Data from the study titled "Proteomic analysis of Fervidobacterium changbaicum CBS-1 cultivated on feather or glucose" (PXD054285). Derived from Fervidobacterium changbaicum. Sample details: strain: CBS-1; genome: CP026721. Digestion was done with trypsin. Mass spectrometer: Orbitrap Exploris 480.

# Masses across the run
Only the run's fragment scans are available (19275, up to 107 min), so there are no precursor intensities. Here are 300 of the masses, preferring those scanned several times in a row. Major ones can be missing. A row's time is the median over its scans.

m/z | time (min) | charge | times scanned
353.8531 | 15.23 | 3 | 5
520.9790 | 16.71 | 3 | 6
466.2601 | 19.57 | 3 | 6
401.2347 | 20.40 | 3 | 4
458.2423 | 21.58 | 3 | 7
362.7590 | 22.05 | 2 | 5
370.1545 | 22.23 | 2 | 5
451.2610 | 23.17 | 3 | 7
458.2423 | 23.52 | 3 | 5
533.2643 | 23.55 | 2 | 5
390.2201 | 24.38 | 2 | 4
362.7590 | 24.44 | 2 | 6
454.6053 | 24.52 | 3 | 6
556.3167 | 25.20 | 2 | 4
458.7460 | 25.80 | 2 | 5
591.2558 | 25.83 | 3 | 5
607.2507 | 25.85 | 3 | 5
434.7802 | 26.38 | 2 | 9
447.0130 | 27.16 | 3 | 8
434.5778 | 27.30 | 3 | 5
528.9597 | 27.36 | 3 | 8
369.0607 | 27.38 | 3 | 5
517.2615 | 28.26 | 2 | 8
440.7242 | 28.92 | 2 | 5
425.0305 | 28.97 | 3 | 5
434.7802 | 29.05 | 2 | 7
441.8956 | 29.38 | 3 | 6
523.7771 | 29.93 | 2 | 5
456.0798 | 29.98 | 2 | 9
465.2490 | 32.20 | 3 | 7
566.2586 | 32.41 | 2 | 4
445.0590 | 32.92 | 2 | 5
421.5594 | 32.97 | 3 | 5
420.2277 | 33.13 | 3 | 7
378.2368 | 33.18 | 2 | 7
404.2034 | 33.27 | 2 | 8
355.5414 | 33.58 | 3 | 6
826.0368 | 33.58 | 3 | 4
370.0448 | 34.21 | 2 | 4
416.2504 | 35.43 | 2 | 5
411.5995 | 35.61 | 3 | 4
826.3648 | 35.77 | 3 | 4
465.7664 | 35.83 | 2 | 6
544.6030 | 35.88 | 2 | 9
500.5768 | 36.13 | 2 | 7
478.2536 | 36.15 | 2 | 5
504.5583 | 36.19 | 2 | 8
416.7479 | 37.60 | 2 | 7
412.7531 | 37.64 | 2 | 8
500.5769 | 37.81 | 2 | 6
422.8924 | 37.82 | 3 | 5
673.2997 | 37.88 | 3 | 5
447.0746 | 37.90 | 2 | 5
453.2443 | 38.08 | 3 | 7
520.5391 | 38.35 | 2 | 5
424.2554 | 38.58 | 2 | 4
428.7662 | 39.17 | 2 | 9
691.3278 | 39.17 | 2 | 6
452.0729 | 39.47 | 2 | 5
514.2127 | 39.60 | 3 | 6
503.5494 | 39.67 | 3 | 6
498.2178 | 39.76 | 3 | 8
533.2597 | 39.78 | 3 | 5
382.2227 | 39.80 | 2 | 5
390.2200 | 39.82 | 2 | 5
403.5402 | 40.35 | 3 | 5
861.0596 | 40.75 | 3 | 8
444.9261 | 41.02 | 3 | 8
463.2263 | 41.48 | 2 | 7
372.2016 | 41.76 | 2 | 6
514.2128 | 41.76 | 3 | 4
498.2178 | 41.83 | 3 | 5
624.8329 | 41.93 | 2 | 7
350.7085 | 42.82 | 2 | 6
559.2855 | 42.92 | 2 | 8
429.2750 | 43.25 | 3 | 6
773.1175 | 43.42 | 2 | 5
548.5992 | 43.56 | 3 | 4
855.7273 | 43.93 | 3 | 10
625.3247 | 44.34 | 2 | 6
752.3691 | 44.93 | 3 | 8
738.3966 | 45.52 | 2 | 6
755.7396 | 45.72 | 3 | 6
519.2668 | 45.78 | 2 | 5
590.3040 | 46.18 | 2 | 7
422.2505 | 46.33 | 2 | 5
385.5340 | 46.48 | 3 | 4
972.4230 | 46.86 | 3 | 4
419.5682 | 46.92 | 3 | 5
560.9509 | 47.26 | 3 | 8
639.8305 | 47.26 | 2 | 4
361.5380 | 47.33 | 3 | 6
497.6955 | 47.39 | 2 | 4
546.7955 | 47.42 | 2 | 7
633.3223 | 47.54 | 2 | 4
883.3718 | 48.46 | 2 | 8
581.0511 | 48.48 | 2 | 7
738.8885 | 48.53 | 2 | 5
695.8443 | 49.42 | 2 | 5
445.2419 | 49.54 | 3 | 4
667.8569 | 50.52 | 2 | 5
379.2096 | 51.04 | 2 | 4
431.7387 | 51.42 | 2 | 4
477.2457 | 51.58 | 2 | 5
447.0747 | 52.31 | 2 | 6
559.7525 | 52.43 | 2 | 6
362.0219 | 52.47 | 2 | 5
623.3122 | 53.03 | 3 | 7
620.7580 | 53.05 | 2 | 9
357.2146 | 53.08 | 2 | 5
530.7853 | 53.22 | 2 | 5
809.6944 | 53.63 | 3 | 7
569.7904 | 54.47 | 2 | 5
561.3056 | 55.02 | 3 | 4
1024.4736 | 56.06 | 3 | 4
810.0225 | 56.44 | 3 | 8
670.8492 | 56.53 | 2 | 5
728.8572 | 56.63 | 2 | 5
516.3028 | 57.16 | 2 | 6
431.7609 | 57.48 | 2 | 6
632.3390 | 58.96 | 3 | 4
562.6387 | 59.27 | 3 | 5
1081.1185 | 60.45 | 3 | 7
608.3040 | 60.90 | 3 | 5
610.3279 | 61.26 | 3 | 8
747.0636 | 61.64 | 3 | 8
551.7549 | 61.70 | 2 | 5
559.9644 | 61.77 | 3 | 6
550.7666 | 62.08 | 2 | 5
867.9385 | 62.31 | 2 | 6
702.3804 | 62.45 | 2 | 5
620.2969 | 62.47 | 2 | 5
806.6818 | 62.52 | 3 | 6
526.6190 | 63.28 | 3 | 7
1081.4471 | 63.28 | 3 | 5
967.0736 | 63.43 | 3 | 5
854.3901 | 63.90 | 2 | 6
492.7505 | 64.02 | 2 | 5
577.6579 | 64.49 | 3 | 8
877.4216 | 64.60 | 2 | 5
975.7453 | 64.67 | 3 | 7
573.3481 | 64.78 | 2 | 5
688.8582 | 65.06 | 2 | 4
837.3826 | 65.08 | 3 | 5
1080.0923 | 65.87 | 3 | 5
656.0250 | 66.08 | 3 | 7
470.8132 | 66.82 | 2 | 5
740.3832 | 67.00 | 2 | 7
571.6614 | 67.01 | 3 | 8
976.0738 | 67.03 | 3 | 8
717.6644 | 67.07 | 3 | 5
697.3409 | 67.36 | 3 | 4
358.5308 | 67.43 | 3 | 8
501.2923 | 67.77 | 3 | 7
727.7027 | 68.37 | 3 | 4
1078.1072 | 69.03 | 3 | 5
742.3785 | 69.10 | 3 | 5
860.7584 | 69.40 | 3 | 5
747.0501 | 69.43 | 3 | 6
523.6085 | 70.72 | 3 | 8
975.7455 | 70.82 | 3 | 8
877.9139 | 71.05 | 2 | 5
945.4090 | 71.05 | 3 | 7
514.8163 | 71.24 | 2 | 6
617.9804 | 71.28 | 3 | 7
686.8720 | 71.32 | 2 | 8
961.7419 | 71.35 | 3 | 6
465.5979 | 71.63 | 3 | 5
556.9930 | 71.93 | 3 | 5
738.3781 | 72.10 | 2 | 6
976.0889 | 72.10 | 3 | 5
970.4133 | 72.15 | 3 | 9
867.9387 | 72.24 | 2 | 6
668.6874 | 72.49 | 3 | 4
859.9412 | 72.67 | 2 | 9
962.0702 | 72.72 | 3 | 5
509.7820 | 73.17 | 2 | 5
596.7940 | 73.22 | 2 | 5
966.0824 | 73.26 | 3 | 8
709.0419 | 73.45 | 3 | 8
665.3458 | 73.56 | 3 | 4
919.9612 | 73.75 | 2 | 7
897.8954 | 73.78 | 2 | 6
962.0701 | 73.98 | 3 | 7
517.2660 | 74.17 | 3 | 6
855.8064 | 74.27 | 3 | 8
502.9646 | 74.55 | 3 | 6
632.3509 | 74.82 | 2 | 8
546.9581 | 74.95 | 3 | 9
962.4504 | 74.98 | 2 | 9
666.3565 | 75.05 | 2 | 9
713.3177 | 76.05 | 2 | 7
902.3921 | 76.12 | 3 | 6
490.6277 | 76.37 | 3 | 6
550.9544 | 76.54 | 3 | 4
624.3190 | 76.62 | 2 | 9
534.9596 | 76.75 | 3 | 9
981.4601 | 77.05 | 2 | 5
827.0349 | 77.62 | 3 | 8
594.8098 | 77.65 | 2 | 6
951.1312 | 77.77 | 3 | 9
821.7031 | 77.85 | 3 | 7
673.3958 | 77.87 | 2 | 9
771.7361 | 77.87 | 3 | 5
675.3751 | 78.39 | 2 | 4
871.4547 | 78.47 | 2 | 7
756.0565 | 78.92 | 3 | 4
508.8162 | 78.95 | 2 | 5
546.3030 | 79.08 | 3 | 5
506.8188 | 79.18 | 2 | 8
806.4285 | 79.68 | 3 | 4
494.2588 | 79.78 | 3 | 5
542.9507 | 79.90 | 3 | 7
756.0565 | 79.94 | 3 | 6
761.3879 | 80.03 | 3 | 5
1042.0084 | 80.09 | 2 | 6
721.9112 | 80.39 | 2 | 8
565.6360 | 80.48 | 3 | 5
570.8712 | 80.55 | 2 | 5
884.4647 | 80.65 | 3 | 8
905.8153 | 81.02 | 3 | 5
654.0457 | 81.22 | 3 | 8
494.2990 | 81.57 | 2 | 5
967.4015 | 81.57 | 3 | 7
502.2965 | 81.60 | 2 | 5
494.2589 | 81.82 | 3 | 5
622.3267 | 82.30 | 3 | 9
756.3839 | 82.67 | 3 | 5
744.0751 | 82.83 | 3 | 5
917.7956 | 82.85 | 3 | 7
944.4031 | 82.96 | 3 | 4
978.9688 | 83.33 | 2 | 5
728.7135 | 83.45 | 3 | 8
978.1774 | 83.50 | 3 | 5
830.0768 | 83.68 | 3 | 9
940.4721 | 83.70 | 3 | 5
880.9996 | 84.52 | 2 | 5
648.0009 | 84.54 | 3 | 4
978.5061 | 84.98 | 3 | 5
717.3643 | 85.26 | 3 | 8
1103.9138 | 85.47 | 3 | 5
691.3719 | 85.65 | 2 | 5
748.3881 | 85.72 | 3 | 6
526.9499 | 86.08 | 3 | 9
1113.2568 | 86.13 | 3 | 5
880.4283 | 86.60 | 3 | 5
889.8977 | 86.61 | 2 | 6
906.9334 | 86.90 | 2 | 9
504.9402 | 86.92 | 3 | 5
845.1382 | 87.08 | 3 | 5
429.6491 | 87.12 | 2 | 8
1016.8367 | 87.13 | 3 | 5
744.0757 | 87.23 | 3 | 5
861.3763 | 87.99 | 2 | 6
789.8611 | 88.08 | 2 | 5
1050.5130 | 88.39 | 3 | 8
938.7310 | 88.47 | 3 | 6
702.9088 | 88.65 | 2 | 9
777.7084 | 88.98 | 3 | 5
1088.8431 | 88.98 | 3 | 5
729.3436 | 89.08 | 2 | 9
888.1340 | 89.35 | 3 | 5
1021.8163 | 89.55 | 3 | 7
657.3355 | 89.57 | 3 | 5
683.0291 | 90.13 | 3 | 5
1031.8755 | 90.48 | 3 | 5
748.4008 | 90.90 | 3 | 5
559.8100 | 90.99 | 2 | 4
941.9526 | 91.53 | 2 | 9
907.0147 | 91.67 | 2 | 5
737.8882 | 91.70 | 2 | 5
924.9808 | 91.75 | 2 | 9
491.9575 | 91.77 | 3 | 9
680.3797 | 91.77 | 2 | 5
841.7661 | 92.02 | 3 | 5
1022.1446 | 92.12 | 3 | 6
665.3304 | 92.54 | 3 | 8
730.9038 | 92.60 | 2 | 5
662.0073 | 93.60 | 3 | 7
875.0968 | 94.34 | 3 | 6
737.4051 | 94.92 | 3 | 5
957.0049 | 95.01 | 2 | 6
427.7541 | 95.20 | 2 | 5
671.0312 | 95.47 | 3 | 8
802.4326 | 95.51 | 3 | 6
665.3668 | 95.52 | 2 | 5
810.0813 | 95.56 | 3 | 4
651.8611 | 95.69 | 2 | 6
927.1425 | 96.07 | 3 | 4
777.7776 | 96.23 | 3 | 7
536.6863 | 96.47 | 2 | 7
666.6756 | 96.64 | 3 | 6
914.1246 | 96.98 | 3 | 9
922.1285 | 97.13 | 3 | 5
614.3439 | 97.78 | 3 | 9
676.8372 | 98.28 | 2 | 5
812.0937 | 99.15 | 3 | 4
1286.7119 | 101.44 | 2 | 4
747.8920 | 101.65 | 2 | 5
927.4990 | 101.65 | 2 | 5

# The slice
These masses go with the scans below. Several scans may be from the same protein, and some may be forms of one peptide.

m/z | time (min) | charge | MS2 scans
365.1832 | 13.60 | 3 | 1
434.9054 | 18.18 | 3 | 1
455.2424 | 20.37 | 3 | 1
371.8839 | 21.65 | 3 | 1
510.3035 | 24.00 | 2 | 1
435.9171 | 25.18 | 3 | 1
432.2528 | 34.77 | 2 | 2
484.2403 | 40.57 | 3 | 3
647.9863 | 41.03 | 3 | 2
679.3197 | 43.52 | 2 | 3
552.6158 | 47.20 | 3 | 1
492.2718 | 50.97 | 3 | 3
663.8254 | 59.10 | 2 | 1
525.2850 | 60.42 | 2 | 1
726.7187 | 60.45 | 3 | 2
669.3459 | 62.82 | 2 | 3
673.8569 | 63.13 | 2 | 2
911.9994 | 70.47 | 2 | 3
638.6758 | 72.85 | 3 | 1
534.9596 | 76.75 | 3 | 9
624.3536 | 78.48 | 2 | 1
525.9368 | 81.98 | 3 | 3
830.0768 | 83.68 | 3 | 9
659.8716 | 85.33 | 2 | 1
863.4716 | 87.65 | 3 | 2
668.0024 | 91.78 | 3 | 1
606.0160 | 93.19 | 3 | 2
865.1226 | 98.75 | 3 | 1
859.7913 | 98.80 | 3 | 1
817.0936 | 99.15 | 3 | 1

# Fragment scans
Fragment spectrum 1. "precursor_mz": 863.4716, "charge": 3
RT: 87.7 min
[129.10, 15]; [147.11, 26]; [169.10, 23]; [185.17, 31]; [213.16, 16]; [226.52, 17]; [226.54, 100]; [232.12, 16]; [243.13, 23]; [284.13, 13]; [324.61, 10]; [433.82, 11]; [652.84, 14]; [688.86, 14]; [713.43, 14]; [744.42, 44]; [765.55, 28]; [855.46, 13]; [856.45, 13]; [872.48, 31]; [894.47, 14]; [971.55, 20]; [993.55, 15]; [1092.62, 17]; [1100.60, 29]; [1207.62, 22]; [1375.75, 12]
First choice: VIDFYKQVVDPAIEVQGDNVVIK (0.99)
Protein: ABC transporter substrate-binding protein (CBS1_09695, A0ABX5QTY2)
Peak labels:
y1-H2O 129.10
y1 147.11
internal PA 169.10
a2 185.17
b2 213.16
internal IE 243.13
internal DPA 284.13
b11++ 652.84
y7 744.42
y8-NH3 855.46
y8 872.48
b7 894.47
y9 971.55
b8 993.55
b9 1092.62
y10 1100.60
b10 1207.62
b12 1375.75

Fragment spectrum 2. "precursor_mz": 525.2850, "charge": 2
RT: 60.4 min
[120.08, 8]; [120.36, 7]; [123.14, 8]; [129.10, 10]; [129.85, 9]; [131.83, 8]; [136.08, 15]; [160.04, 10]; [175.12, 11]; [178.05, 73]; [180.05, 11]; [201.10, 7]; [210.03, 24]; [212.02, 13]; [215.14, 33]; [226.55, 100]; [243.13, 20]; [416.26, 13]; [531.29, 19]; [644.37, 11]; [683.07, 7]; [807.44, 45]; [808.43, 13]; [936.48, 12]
First choice: LEYLDQLR (0.50) / LEYLDQIR (0.50)
The sequence fits with Ile and with Leu.
Protein: ABC transporter substrate-binding protein (CBS1_09695, A0ABX5QTY2)
Peak labels (best match):
imm Y 136.08
y1 175.12
a2 215.14
b2 243.13
y3 416.26
y4 531.29
y5 644.37
y6 807.44
y7 936.48

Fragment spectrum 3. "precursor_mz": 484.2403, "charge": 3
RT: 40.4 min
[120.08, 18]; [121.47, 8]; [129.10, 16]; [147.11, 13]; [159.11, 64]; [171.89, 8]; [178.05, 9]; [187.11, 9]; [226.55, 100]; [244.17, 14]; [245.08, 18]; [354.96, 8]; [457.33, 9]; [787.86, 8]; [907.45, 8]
First choice: SVDEIFDKSGEPK (0.90)
Protein: ABC transporter substrate-binding protein (CBS1_09695, A0ABX5QTY2)
Peak labels:
imm F 120.08
y1-H2O 129.10
y1 147.11
a2 159.11
b2 187.11
y2 244.17
internal DE 245.08
y8 907.45

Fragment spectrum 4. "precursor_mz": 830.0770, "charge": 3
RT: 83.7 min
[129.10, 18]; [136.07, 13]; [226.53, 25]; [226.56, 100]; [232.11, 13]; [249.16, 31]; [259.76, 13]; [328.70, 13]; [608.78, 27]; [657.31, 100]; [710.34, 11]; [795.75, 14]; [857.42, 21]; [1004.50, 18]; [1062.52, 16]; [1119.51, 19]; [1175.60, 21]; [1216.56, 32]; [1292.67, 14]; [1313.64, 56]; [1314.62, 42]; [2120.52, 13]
First choice: YIGSGKLDGNGIPPDFFSDVYAR (0.90)
Protein: ABC transporter substrate-binding protein (CBS1_09695, A0ABX5QTY2)
Peak labels:
imm Y 136.07
a2 249.16
y10++ 608.78
y11++ 657.31
y6 710.34
y7 857.42
y8 1004.50
b11 1062.52
y9 1119.51
b12 1175.60
y10 1216.56
y11 1313.64

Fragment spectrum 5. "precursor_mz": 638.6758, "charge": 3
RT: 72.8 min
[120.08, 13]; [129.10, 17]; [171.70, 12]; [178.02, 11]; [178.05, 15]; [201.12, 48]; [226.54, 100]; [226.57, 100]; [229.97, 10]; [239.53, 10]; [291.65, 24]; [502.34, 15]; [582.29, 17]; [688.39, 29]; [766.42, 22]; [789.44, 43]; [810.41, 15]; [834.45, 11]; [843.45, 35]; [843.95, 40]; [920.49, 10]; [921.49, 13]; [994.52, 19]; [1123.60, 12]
First choice: DIPVRNDIAMTGEITLR (0.90)
Peak labels:
a2 201.12
y4 502.34
y6 688.39
y7 789.44
b7 810.41
y15-H2O++ 834.45
y15++ 843.45
y15++ 13C 843.95
y8 920.49
b9 994.52

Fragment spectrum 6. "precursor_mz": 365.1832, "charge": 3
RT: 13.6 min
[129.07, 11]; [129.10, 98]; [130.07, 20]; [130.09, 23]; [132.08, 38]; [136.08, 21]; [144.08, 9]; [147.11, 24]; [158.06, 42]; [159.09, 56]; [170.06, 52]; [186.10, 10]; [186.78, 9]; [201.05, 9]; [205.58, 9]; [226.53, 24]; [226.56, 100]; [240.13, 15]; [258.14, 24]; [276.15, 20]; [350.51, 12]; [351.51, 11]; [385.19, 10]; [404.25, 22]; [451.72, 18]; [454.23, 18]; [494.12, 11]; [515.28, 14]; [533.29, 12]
First choice: WKDMEKEK (0.99)
Protein: ABC transporter substrate-binding protein (CBS1_09695, A0ABX5QTY2)
Peak labels:
y1-H2O 129.10
y2-NH3++ 130.07
y1-NH3 130.09
y1 147.11
imm W 159.09
y2-H2O 258.14
y2 276.15
y3 404.25
y7++ 454.23
y4-H2O 515.28
y4 533.29

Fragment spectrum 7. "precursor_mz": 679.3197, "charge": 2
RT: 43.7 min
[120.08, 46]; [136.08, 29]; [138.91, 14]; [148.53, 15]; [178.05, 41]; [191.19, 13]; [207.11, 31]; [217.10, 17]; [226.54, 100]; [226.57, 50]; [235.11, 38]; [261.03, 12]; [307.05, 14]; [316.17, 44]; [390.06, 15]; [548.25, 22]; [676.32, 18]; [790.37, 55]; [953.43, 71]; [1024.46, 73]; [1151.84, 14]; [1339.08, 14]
First choice: FSVAYNQGNMAR (0.99)
Protein: ABC transporter substrate-binding protein (CBS1_09695, A0ABX5QTY2)
Peak labels:
imm F 120.08
imm Y 136.08
a2 207.11
b2-H2O 217.10
b2 235.11
b3-H2O 316.17
y5 548.25
y6 676.32
y7 790.37
y8 953.43
y9 1024.46

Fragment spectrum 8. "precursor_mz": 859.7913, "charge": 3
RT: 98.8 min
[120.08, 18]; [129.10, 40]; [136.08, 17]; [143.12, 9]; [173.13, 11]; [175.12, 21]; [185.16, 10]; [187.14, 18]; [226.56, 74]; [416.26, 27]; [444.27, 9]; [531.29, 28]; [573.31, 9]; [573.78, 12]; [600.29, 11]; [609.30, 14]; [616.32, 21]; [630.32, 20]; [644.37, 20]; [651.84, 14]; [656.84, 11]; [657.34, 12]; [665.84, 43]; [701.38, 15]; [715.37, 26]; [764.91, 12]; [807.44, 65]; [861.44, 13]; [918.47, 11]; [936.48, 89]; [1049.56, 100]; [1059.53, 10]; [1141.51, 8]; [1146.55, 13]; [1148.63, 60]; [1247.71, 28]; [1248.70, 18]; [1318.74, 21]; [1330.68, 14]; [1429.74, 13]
First choice: KAMLEKGDADSIAVVLEYLDQLR (0.99)
Protein: ABC transporter substrate-binding protein (CBS1_09695, A0ABX5QTY2)
Peak labels:
imm Y 136.08
y1 175.12
y3 416.26
b4 444.27
y4 531.29
b5 573.31
b11++ 573.78
b12++ 630.32
y5 644.37
b13-H2O++ 656.84
b13-H2O++ 13C 657.34
b13++ 665.84
b14++ 715.37
b15++ 764.91
y6 807.44
y7-H2O 918.47
y7 936.48
y8 1049.56
b10 1059.53
b11 1146.55
y9 1148.63
y10 1247.71
y11 1318.74
b13 1330.68
b14 1429.74

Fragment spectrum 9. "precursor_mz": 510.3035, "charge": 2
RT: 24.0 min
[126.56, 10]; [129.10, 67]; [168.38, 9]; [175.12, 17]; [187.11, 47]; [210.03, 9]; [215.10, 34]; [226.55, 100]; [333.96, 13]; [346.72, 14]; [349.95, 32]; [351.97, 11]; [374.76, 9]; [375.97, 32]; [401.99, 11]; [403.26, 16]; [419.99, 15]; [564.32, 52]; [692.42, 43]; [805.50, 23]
First choice: DVLKGFGKR (0.99)
Protein: ABC transporter substrate-binding protein (CBS1_09695, A0ABX5QTY2)
Peak labels:
y1 175.12
a2 187.11
b2 215.10
y6++ 346.72
y7++ 403.26
y5 564.32
y6 692.42
y7 805.50

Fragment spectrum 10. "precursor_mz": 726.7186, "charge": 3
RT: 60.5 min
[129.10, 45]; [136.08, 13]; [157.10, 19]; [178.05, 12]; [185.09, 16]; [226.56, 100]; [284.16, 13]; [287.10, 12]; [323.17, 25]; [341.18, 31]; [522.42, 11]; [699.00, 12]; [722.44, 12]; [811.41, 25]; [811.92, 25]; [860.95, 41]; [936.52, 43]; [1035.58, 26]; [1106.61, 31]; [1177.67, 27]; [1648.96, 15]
First choice: GVTTVVGGGDSAAAVSQFGLEKK (0.90)
Peak labels:
a2 129.10
b2 157.10
internal GGGD 287.10
b4-H2O 341.18
y17++ 811.41
y18++ 860.95
y8 936.52
y9 1035.58
y10 1106.61
y11 1177.67

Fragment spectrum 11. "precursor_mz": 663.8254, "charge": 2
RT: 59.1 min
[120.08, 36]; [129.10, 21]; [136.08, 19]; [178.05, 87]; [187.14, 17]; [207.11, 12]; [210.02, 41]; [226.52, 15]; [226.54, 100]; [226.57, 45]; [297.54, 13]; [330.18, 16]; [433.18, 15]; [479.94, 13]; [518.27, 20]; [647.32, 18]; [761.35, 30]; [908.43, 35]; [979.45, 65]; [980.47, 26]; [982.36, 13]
First choice: FSIAFNEGNTAR (0.90)
Protein: a variant or close relative of ABC transporter substrate-binding protein (CBS1_09695, A0ABX5QTY2)
Peak labels:
imm F 120.08
a2 207.11
b3-H2O 330.18
y5 518.27
y6 647.32
y7 761.35
y8 908.43
y9 979.45

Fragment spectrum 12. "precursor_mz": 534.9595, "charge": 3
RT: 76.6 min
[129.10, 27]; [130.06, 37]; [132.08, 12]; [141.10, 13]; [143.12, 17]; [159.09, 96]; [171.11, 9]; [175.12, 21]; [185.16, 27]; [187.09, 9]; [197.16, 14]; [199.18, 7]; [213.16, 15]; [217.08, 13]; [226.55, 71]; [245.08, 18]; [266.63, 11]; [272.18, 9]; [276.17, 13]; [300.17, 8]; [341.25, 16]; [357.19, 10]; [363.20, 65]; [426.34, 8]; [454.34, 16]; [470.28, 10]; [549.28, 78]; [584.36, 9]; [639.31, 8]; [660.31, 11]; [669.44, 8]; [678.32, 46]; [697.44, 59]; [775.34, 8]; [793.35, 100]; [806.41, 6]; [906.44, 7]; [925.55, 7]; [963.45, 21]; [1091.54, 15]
First choice: KVIIWGIDEWSTR (0.99)
Protein: ABC transporter substrate-binding protein (CBS1_09695, A0ABX5QTY2)
Peak labels:
internal GI-CO 143.12
imm W 159.09
internal GI 171.11
y1 175.12
internal VI-CO 185.16
internal VI 213.16
internal DE-CO 217.08
internal DE 245.08
y4-NH3++ 266.63
internal IW-CO 272.18
y2 276.17
internal IW 300.17
b3 341.25
internal IWG 357.19
y3 363.20
a4 426.34
b4 454.34
internal IIWG 470.28
y4 549.28
y5-H2O 660.31
a6 669.44
y5 678.32
b6 697.44
y6-H2O 775.34
y6 793.35
y7 906.44
b8 925.55
y8 963.45

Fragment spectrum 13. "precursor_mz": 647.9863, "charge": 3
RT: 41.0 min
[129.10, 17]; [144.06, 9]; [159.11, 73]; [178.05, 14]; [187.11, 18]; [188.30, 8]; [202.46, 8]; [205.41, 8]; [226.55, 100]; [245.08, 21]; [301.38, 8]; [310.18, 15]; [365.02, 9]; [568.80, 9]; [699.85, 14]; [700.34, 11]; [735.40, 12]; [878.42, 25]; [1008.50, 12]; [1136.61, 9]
First choice: SVDEIFDKSGEPKAEYK (0.90)
Protein: ABC transporter substrate-binding protein (CBS1_09695, A0ABX5QTY2)
Peak labels:
y1-H2O 129.10
a2 159.11
b2 187.11
internal DE 245.08
y2 310.18
y10++ 568.80
y12++ 699.85
y6 735.40
y15++ 878.42
y9 1008.50
y10 1136.61

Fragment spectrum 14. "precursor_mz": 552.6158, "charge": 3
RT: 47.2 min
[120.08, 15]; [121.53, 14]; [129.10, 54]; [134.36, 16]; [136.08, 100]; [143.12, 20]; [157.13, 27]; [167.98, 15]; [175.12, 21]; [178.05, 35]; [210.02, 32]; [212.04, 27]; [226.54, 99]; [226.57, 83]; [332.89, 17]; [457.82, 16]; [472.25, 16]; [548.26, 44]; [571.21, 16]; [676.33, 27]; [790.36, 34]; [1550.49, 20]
Relative to scan 7, this peptide measures about 298.20 Da heavier. Shared peaks include scan 7's y5, y6 and y7.
First choice: GIKFSVAYNQGNMAR (0.90)
Protein: ABC transporter substrate-binding protein (CBS1_09695, A0ABX5QTY2)
Peak labels:
imm F 120.08
imm Y 136.08
a2 143.12
y1 175.12
y5 548.26
y6 676.33
y7 790.36

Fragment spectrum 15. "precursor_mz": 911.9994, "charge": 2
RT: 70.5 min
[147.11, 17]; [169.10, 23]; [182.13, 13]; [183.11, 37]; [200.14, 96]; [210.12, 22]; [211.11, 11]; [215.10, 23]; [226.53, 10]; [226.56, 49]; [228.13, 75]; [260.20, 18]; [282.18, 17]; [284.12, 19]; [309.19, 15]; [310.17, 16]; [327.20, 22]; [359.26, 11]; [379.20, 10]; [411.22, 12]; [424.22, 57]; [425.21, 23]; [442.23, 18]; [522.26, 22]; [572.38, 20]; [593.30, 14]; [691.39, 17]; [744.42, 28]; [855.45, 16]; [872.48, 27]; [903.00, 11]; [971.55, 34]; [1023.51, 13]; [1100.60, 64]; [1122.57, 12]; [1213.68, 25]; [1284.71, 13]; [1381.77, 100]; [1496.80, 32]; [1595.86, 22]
Relative to scan 1, this peptide measures about 765.41 Da lighter. Recurring here: that scan's y1, y7, y8, y9 and y10. Moved by the same mass: scan 1's b9 to 327.20 (b3 here).
First choice: QVVDPAIEVQGDNVVIK (0.99)
Protein: ABC transporter substrate-binding protein (CBS1_09695, A0ABX5QTY2)
Peak labels:
y1 147.11
internal PA 169.10
a2 200.14
b2-H2O 210.12
b2-NH3 211.11
internal VD 215.10
b2 228.13
y2 260.20
internal PAI 282.18
internal DPA 284.12
b3-H2O 309.19
b3-NH3 310.17
b3 327.20
y3 359.26
internal VVDP 411.22
b4-H2O 424.22
b4-NH3 425.21
b4 442.23
b5-NH3 522.26
y5 572.38
b6-NH3 593.30
y13++ 691.39
y7 744.42
y8-NH3 855.45
y8 872.48
prec-H2O++ 903.00
y9 971.55
y10 1100.60
y11 1213.68
y12 1284.71
y13 1381.77
y14 1496.80
y15 1595.86

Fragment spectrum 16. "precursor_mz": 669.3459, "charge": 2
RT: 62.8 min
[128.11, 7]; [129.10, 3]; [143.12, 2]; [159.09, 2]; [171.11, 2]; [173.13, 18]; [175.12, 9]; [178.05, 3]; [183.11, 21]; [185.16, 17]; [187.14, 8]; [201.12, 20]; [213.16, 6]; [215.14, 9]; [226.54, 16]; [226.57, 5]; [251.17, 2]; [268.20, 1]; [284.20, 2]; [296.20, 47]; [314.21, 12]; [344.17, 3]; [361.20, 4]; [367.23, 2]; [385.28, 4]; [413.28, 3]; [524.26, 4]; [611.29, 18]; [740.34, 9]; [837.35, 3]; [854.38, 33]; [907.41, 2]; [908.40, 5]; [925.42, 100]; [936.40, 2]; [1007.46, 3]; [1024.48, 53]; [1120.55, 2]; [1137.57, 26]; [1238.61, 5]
First choice: VTLVANESYWR (0.99)
Protein: ABC transporter substrate-binding protein (CBS1_09695, A0ABX5QTY2)
Peak labels:
internal VA-CO 143.12
imm W 159.09
internal VA 171.11
a2 173.13
y1 175.12
b2-H2O 183.11
internal LV-CO 185.16
internal TL-CO 187.14
b2 201.12
internal LV 213.16
internal TL 215.14
internal LVA 284.20
b3-H2O 296.20
b3 314.21
y2-NH3 344.17
y2 361.20
a4 385.28
b4 413.28
y3 524.26
y4 611.29
y5 740.34
y6-NH3 837.35
y6 854.38
y7-H2O 907.41
y7 925.42
y8-NH3 1007.46
y8 1024.48
y9-NH3 1120.55
y9 1137.57
y10 1238.61

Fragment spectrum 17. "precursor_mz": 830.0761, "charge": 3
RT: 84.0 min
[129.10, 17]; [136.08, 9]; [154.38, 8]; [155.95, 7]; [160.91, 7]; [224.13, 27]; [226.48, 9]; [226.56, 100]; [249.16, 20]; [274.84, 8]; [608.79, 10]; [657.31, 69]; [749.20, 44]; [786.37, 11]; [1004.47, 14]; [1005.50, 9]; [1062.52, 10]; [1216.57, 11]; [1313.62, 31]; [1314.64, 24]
The same precursor as scan 4 and at about the same time. Recurring here: scan 4's b11, y8, y10, y10++, y11 and y11++.
First choice: YIGSGKLDGNGIPPDFFSDVYAR (0.60) / something unlisted (0.40)
Protein: ABC transporter substrate-binding protein (CBS1_09695, A0ABX5QTY2), if the peptide is right
Peak labels:
imm Y 136.08
a2 249.16
y10++ 608.79
y11++ 657.31
y8 1004.47
b10 1005.50
b11 1062.52
y10 1216.57
y11 1313.62

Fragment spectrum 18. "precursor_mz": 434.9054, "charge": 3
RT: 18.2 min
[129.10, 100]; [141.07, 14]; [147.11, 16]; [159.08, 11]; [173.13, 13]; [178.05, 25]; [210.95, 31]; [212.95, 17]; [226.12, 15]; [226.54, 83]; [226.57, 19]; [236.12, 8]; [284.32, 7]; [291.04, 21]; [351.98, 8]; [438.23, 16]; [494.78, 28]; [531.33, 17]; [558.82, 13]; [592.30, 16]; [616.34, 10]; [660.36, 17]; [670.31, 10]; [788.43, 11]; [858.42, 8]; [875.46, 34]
First choice: ADKISQELRDK (0.99)
Peak labels:
y1-H2O 129.10
y1 147.11
a2 159.08
y7++ 438.23
y8++ 494.78
y4 531.33
y9++ 558.82
y10++ 616.34
y5 660.36
y6 788.43
y7-NH3 858.42
y7 875.46

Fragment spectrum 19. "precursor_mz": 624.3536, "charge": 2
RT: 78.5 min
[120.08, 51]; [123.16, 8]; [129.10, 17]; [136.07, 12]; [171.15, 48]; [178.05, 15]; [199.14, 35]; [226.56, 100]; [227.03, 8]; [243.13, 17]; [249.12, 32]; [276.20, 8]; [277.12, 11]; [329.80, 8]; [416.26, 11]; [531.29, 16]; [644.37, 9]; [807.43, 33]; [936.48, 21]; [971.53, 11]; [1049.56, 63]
Against scan 8, the neutral mass is about 1329.66 Da lighter. Shared peaks include scan 8's y3, y4, y5, y6, y7 and y8.
First choice: VVLEYLDQLR (0.99)
Protein: ABC transporter substrate-binding protein (CBS1_09695, A0ABX5QTY2)
Peak labels:
imm Y 136.07
a2 171.15
b2 199.14
internal LE 243.13
y3 416.26
y4 531.29
y5 644.37
y6 807.43
y7 936.48
y8 1049.56

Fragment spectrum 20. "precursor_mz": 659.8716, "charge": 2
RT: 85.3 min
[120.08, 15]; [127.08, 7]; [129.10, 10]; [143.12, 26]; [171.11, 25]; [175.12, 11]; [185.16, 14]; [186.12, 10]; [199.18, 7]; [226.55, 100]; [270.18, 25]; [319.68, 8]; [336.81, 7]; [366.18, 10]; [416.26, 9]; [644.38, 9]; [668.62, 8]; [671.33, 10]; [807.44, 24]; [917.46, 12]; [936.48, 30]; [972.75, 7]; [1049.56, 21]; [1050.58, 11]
Against scan 19, the neutral mass is about 71.04 Da heavier. Shared peaks include that scan's y3, y5, y6, y7 and y8. Moved by the same mass: scan 19's b2 to 270.18 (b3 here).
First choice: AVVLEYLDQLR (0.99)
Protein: ABC transporter substrate-binding protein (CBS1_09695, A0ABX5QTY2)
Peak labels:
a2 143.12
b2 171.11
y1 175.12
b3 270.18
y3 416.26
y5 644.38
y6 807.44
y7 936.48
y8 1049.56

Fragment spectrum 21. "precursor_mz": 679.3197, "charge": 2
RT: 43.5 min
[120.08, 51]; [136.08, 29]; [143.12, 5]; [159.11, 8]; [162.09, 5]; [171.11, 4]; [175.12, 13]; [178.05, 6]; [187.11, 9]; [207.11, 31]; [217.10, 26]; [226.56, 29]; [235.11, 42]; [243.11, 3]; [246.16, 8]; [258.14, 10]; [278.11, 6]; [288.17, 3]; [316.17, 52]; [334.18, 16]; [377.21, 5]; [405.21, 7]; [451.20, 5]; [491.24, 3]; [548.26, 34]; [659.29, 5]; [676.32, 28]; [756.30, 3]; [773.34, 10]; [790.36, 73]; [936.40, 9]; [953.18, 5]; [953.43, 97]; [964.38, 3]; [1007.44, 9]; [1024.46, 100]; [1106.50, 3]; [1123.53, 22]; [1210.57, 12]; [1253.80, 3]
The same precursor as scan 7 and at about the same time. The peaks in common include that scan's b2, y5, y6, y7, y8 and y9.
First choice: FSVAYNQGNMAR (0.99)
Protein: ABC transporter substrate-binding protein (CBS1_09695, A0ABX5QTY2)
Peak labels:
imm F 120.08
imm Y 136.08
internal VA-CO 143.12
internal SV-CO 159.11
internal VA 171.11
y1 175.12
internal SV 187.11
a2 207.11
b2-H2O 217.10
b2 235.11
internal NQ 243.11
y2 246.16
internal SVA 258.14
internal YN 278.11
b3-H2O 316.17
b3 334.18
b4 405.21
y4 491.24
y5 548.26
y6-NH3 659.29
y6 676.32
y7-NH3 773.34
y7 790.36
y8-NH3 936.40
y8 953.43
y9-NH3 1007.44
y9 1024.46
y10-NH3 1106.50
y10 1123.53
y11 1210.57

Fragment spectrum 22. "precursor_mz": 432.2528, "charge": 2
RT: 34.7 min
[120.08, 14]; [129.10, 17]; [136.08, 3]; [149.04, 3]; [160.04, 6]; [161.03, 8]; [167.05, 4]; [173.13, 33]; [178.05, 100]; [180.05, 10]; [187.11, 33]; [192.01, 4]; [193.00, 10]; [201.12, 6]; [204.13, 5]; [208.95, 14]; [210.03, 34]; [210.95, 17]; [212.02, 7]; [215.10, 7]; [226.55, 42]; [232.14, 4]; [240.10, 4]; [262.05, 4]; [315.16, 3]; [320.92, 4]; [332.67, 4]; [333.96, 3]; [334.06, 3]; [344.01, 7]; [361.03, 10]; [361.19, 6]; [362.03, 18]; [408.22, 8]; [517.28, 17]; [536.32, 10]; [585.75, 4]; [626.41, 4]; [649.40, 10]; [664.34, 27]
Compared with scan 9, this peptide measures about 156.10 Da lighter. The peaks in common include scan 9's b2. Moved by the same mass: that scan's y5 to 408.22 (y4 here), y6 to 536.32 (y5 here), y7 to 649.40 (y6 here).
First choice: DVLKGFGK (0.98)
Protein: ABC transporter substrate-binding protein (CBS1_09695, A0ABX5QTY2)
Peak labels:
imm F 120.08
y1-H2O 129.10
a2 187.11
y2 204.13
b2 215.10
y4 408.22
y5 536.32
y6 649.40

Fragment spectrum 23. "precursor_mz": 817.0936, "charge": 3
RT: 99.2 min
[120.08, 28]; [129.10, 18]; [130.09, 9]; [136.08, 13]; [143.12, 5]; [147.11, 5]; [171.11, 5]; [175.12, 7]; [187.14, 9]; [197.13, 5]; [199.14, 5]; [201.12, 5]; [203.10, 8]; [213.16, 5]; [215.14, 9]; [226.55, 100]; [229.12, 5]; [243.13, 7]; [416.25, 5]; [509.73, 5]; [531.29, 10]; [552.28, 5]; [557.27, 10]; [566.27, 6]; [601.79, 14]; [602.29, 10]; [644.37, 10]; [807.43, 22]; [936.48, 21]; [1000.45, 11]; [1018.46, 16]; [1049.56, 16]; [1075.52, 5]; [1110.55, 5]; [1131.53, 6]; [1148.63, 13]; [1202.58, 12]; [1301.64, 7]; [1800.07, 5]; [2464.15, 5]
Compared with scan 8, the neutral mass is about 128.09 Da lighter. Recurring here: that scan's y1, y3, y4, y5, y6, y7, y8 and y9. Moved by the same mass, divided by the ion's charge: scan 8's b11 to 1018.46 (b10 here), b11++ to 509.73 (b10++ here), b12++ to 566.27 (b11++ here), b13 to 1202.58 (b12 here), b13++ to 601.79 (b12++ here).
First choice: AMLEKGDADSIAVVLEYLDQLR (0.99)
Protein: ABC transporter substrate-binding protein (CBS1_09695, A0ABX5QTY2)
Peak labels:
imm Y 136.08
internal AV-CO 143.12
internal AV 171.11
y1 175.12
internal VV 199.14
internal SI 201.12
internal VL 213.16
internal LE-CO 215.14
internal LD 229.12
internal LE 243.13
y3 416.25
b10++ 509.73
y4 531.29
b11-H2O++ 557.27
b11++ 566.27
b12++ 601.79
y5 644.37
y6 807.43
y7 936.48
b10-H2O 1000.45
b10 1018.46
y8 1049.56
b11 1131.53
y9 1148.63
b12 1202.58
b13 1301.64

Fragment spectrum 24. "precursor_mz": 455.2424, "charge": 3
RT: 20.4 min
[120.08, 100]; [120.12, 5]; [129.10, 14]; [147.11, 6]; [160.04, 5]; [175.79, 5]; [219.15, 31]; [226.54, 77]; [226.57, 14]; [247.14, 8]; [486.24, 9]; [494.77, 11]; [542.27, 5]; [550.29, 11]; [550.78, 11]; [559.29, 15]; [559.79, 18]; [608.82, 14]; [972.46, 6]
First choice: FVEWDRKQQK (0.90)
Protein: ABC transporter substrate-binding protein (CBS1_09695, A0ABX5QTY2)
Peak labels:
imm F 120.08
y1-H2O 129.10
y1 147.11
a2 219.15
b2 247.14
y7++ 494.77
y8-H2O++ 550.29
y8-NH3++ 550.78
y8++ 559.29
y8++ 13C 559.79
y9++ 608.82

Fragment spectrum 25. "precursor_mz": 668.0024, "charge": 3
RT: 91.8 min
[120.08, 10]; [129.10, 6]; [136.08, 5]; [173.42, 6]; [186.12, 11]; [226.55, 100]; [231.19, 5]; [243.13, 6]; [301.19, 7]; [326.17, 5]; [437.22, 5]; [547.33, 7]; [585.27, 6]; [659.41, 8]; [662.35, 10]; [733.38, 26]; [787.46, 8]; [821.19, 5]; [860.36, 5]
First choice: EGIHFLTENDIADVFGPK (0.90)
Peak labels:
imm F 120.08
y1-H2O 129.10
y3 301.19
b4 437.22
y5 547.33
y6 662.35
y7 733.38

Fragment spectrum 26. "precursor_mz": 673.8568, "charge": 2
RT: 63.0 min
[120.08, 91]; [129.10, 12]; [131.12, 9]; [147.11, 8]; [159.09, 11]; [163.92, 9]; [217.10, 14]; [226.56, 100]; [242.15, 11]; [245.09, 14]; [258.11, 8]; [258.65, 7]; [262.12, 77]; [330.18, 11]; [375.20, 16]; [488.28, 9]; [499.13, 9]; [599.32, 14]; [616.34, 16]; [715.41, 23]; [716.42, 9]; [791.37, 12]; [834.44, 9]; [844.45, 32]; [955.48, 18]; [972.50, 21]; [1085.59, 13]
First choice: FNLQEVQNNLK (0.99)
Protein: ABC transporter substrate-binding protein (CBS1_09695, A0ABX5QTY2)
Peak labels:
imm F 120.08
y1-H2O 129.10
y1 147.11
internal LQ 242.15
b2-NH3 245.09
internal QE 258.11
b2 262.12
b3 375.20
y4 488.28
y5-NH3 599.32
y5 616.34
y6 715.41
y7 844.45
y8-NH3 955.48
y8 972.50
y9 1085.59

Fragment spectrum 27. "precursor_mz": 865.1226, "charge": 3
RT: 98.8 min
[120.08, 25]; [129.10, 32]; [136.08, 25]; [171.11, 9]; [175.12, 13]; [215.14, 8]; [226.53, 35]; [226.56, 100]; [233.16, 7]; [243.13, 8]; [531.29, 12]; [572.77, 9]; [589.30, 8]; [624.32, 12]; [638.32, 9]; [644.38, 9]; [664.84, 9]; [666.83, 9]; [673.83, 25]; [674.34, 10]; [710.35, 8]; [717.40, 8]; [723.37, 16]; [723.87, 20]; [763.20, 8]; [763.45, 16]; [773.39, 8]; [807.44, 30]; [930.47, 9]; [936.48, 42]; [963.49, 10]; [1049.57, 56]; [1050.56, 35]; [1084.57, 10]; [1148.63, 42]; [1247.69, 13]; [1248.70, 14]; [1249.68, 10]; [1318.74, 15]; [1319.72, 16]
Relative to scan 8, this peptide measures about 15.99 Da heavier. The peaks in common include that scan's y4, y5, y6, y7, y8, y9, y10 and y11. Shifted by that mass, divided by the ion's charge: scan 8's b5 to 589.30, b12++ to 638.32, b13++ to 673.83, b14++ to 723.37.
First choice: KAM(+15.99)LEKGDADSIAVVLEYLDQLR (0.99)
Protein: ABC transporter substrate-binding protein (CBS1_09695, A0ABX5QTY2)
Peak labels:
imm Y 136.08
internal AV 171.11
y1 175.12
internal LE-CO 215.14
internal LE 243.13
y4 531.29
b11-H2O++ 572.77
b5 589.30
b12++ 638.32
y5 644.38
b13-H2O++ 664.84
b13++ 673.83
b6 717.40
b14++ 723.37
b14++ 13C 723.87
y6 807.44
y17-NH3++ 930.47
y7 936.48
y8 1049.57
y9 1148.63
y10 1247.69
y10 13C 1248.70
y11 1318.74

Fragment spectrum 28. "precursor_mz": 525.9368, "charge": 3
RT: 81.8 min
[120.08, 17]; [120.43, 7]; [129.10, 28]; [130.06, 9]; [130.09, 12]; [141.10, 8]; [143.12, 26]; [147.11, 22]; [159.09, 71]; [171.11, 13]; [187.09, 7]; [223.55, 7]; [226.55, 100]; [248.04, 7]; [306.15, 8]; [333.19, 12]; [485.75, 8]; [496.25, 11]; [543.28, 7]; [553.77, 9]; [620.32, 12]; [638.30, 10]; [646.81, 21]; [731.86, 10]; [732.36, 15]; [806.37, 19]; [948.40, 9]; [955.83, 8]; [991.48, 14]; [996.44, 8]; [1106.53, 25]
First choice: LGLWDGKADTWWK (0.99)
Protein: ABC transporter substrate-binding protein (CBS1_09695, A0ABX5QTY2)
Peak labels:
y1-H2O 129.10
y1-NH3 130.09
a2 143.12
y1 147.11
imm W 159.09
b2 171.11
y2 333.19
y8++ 496.25
y9++ 553.77
y4 620.32
y10-NH3++ 638.30
y10++ 646.81
y12++ 731.86
y12++ 13C 732.36
y6 806.37
y9 1106.53

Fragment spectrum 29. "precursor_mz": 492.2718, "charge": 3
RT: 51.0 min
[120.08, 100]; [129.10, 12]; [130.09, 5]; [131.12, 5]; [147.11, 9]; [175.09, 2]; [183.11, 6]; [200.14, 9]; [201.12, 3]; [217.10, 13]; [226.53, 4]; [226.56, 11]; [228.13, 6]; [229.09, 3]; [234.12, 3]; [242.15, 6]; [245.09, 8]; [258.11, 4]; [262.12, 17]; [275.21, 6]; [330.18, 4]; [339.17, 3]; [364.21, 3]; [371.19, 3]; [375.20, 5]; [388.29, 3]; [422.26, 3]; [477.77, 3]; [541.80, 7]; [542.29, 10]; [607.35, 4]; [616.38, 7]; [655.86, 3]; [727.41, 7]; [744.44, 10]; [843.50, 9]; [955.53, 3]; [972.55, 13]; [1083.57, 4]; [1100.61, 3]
Relative to scan 26, the neutral mass is about 128.09 Da heavier. Recurring here: scan 26's b2, b3 and y1. Moved by the same mass: scan 26's y4 to 616.38 (y5 here), y5 to 744.44 (y6 here), y6 to 843.50 (y7 here), y7 to 972.55 (y8 here), y8 to 1100.61 (y9 here).
First choice: FNLQEVQNNLKK (0.99)
Protein: ABC transporter substrate-binding protein (CBS1_09695, A0ABX5QTY2)
Peak labels:
imm F 120.08
y1-H2O 129.10
y1-NH3 130.09
y1 147.11
internal NL-CO 200.14
internal NL 228.13
internal NN 229.09
a2 234.12
internal LQ 242.15
b2-NH3 245.09
internal QE 258.11
b2 262.12
y2 275.21
y6-NH3++ 364.21
internal LQE 371.19
b3 375.20
y3 388.29
y7++ 422.26
y8-H2O++ 477.77
y9-H2O++ 541.80
y9-NH3++ 542.29
y10++ 607.35
y5 616.38
y11-NH3++ 655.86
y6-NH3 727.41
y6 744.44
y7 843.50
y8-NH3 955.53
y8 972.55
y9-NH3 1083.57
y9 1100.61

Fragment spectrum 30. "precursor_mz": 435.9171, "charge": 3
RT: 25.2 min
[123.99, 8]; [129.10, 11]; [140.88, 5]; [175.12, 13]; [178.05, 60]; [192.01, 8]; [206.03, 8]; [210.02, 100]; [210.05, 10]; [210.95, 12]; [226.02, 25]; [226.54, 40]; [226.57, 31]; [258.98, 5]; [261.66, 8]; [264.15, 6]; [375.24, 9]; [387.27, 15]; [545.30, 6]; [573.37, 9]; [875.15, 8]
First choice: KTVTDTSSVIVR (0.90)
Peak labels:
y1 175.12
y3 387.27
b5 545.30
y5 573.37

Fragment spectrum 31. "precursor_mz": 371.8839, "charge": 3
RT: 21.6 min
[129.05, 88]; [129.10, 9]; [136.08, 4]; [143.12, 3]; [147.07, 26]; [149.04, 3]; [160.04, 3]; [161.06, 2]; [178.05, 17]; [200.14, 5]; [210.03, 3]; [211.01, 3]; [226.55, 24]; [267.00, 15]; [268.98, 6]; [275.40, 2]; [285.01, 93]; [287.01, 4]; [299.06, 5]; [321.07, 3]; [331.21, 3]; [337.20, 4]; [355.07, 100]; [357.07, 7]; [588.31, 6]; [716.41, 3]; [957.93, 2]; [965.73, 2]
First choice: NLGLKEQGVR (0.90)
Peak labels:
a2 200.14
y3 331.21
y5 588.31
y6 716.41

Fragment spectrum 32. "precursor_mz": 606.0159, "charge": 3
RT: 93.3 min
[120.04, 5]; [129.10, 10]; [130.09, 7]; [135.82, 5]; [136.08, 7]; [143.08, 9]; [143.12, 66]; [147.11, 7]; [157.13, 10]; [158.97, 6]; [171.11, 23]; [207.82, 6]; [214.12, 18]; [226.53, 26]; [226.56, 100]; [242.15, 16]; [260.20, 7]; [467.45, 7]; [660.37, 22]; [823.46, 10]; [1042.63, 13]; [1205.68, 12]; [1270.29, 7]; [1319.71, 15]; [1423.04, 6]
First choice: AVAAAINYDALIRDVLK (0.90)
Protein: ABC transporter substrate-binding protein (CBS1_09695, A0ABX5QTY2)
Peak labels:
y1-H2O 129.10
y1-NH3 130.09
imm Y 136.08
internal AA 143.08
a2 143.12
y1 147.11
b2 171.11
internal AAA 214.12
b3 242.15
y2 260.20
y11++ 660.37
y15++ 823.46
y9 1042.63
y10 1205.68
y11 1319.71

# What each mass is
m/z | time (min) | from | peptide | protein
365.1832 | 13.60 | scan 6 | WKDMEKEK | ABC transporter substrate-binding protein (A0ABX5QTY2)
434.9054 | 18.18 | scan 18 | ADKISQELRDK | -
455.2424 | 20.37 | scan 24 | FVEWDRKQQK | ABC transporter substrate-binding protein (A0ABX5QTY2)
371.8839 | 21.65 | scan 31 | NLGLKEQGVR | -
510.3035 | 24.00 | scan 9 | DVLKGFGKR | ABC transporter substrate-binding protein (A0ABX5QTY2)
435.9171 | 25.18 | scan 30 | KTVTDTSSVIVR | -
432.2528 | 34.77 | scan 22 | DVLKGFGK | ABC transporter substrate-binding protein (A0ABX5QTY2)
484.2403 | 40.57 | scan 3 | SVDEIFDKSGEPK | ABC transporter substrate-binding protein (A0ABX5QTY2)
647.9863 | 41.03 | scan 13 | SVDEIFDKSGEPKAEYK | ABC transporter substrate-binding protein (A0ABX5QTY2)
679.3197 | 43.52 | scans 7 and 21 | FSVAYNQGNMAR | ABC transporter substrate-binding protein (A0ABX5QTY2)
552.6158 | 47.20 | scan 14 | GIKFSVAYNQGNMAR | ABC transporter substrate-binding protein (A0ABX5QTY2)
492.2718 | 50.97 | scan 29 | FNLQEVQNNLKK | ABC transporter substrate-binding protein (A0ABX5QTY2)
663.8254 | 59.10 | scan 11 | FSIAFNEGNTAR | a variant or close relative of ABC transporter substrate-binding protein (A0ABX5QTY2)
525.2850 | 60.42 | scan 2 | LEYLDQLR (I or L uncertain) | ABC transporter substrate-binding protein (A0ABX5QTY2)
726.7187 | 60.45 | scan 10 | GVTTVVGGGDSAAAVSQFGLEKK | -
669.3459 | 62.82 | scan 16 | VTLVANESYWR | ABC transporter substrate-binding protein (A0ABX5QTY2)
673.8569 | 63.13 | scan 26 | FNLQEVQNNLK | ABC transporter substrate-binding protein (A0ABX5QTY2)
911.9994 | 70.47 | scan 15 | QVVDPAIEVQGDNVVIK | ABC transporter substrate-binding protein (A0ABX5QTY2)
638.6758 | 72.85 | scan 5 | DIPVRNDIAMTGEITLR | -
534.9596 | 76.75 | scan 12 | KVIIWGIDEWSTR | ABC transporter substrate-binding protein (A0ABX5QTY2)
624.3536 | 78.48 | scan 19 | VVLEYLDQLR | ABC transporter substrate-binding protein (A0ABX5QTY2)
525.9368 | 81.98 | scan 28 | LGLWDGKADTWWK | ABC transporter substrate-binding protein (A0ABX5QTY2)
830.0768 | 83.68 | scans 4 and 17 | YIGSGKLDGNGIPPDFFSDVYAR | ABC transporter substrate-binding protein (A0ABX5QTY2)
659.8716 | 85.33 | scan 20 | AVVLEYLDQLR | ABC transporter substrate-binding protein (A0ABX5QTY2)
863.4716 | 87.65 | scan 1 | VIDFYKQVVDPAIEVQGDNVVIK | ABC transporter substrate-binding protein (A0ABX5QTY2)
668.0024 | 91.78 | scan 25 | EGIHFLTENDIADVFGPK | -
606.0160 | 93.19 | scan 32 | AVAAAINYDALIRDVLK | ABC transporter substrate-binding protein (A0ABX5QTY2)
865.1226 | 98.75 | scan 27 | KAM(+15.99)LEKGDADSIAVVLEYLDQLR | ABC transporter substrate-binding protein (A0ABX5QTY2)
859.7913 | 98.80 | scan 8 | KAMLEKGDADSIAVVLEYLDQLR | ABC transporter substrate-binding protein (A0ABX5QTY2)
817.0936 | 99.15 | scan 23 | AMLEKGDADSIAVVLEYLDQLR | ABC transporter substrate-binding protein (A0ABX5QTY2)

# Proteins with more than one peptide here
- Scans 1, 2, 3, 4, 6, 7, 8, 9, 11, 12, 13, 14, 15, 16, 19, 20, 21, 22, 23, 24, 26, 27, 28, 29 and 32: 23 peptides of ABC transporter substrate-binding protein (CBS1_09695, A0ABX5QTY2) or of its close relatives. Scan 17 may belong here too.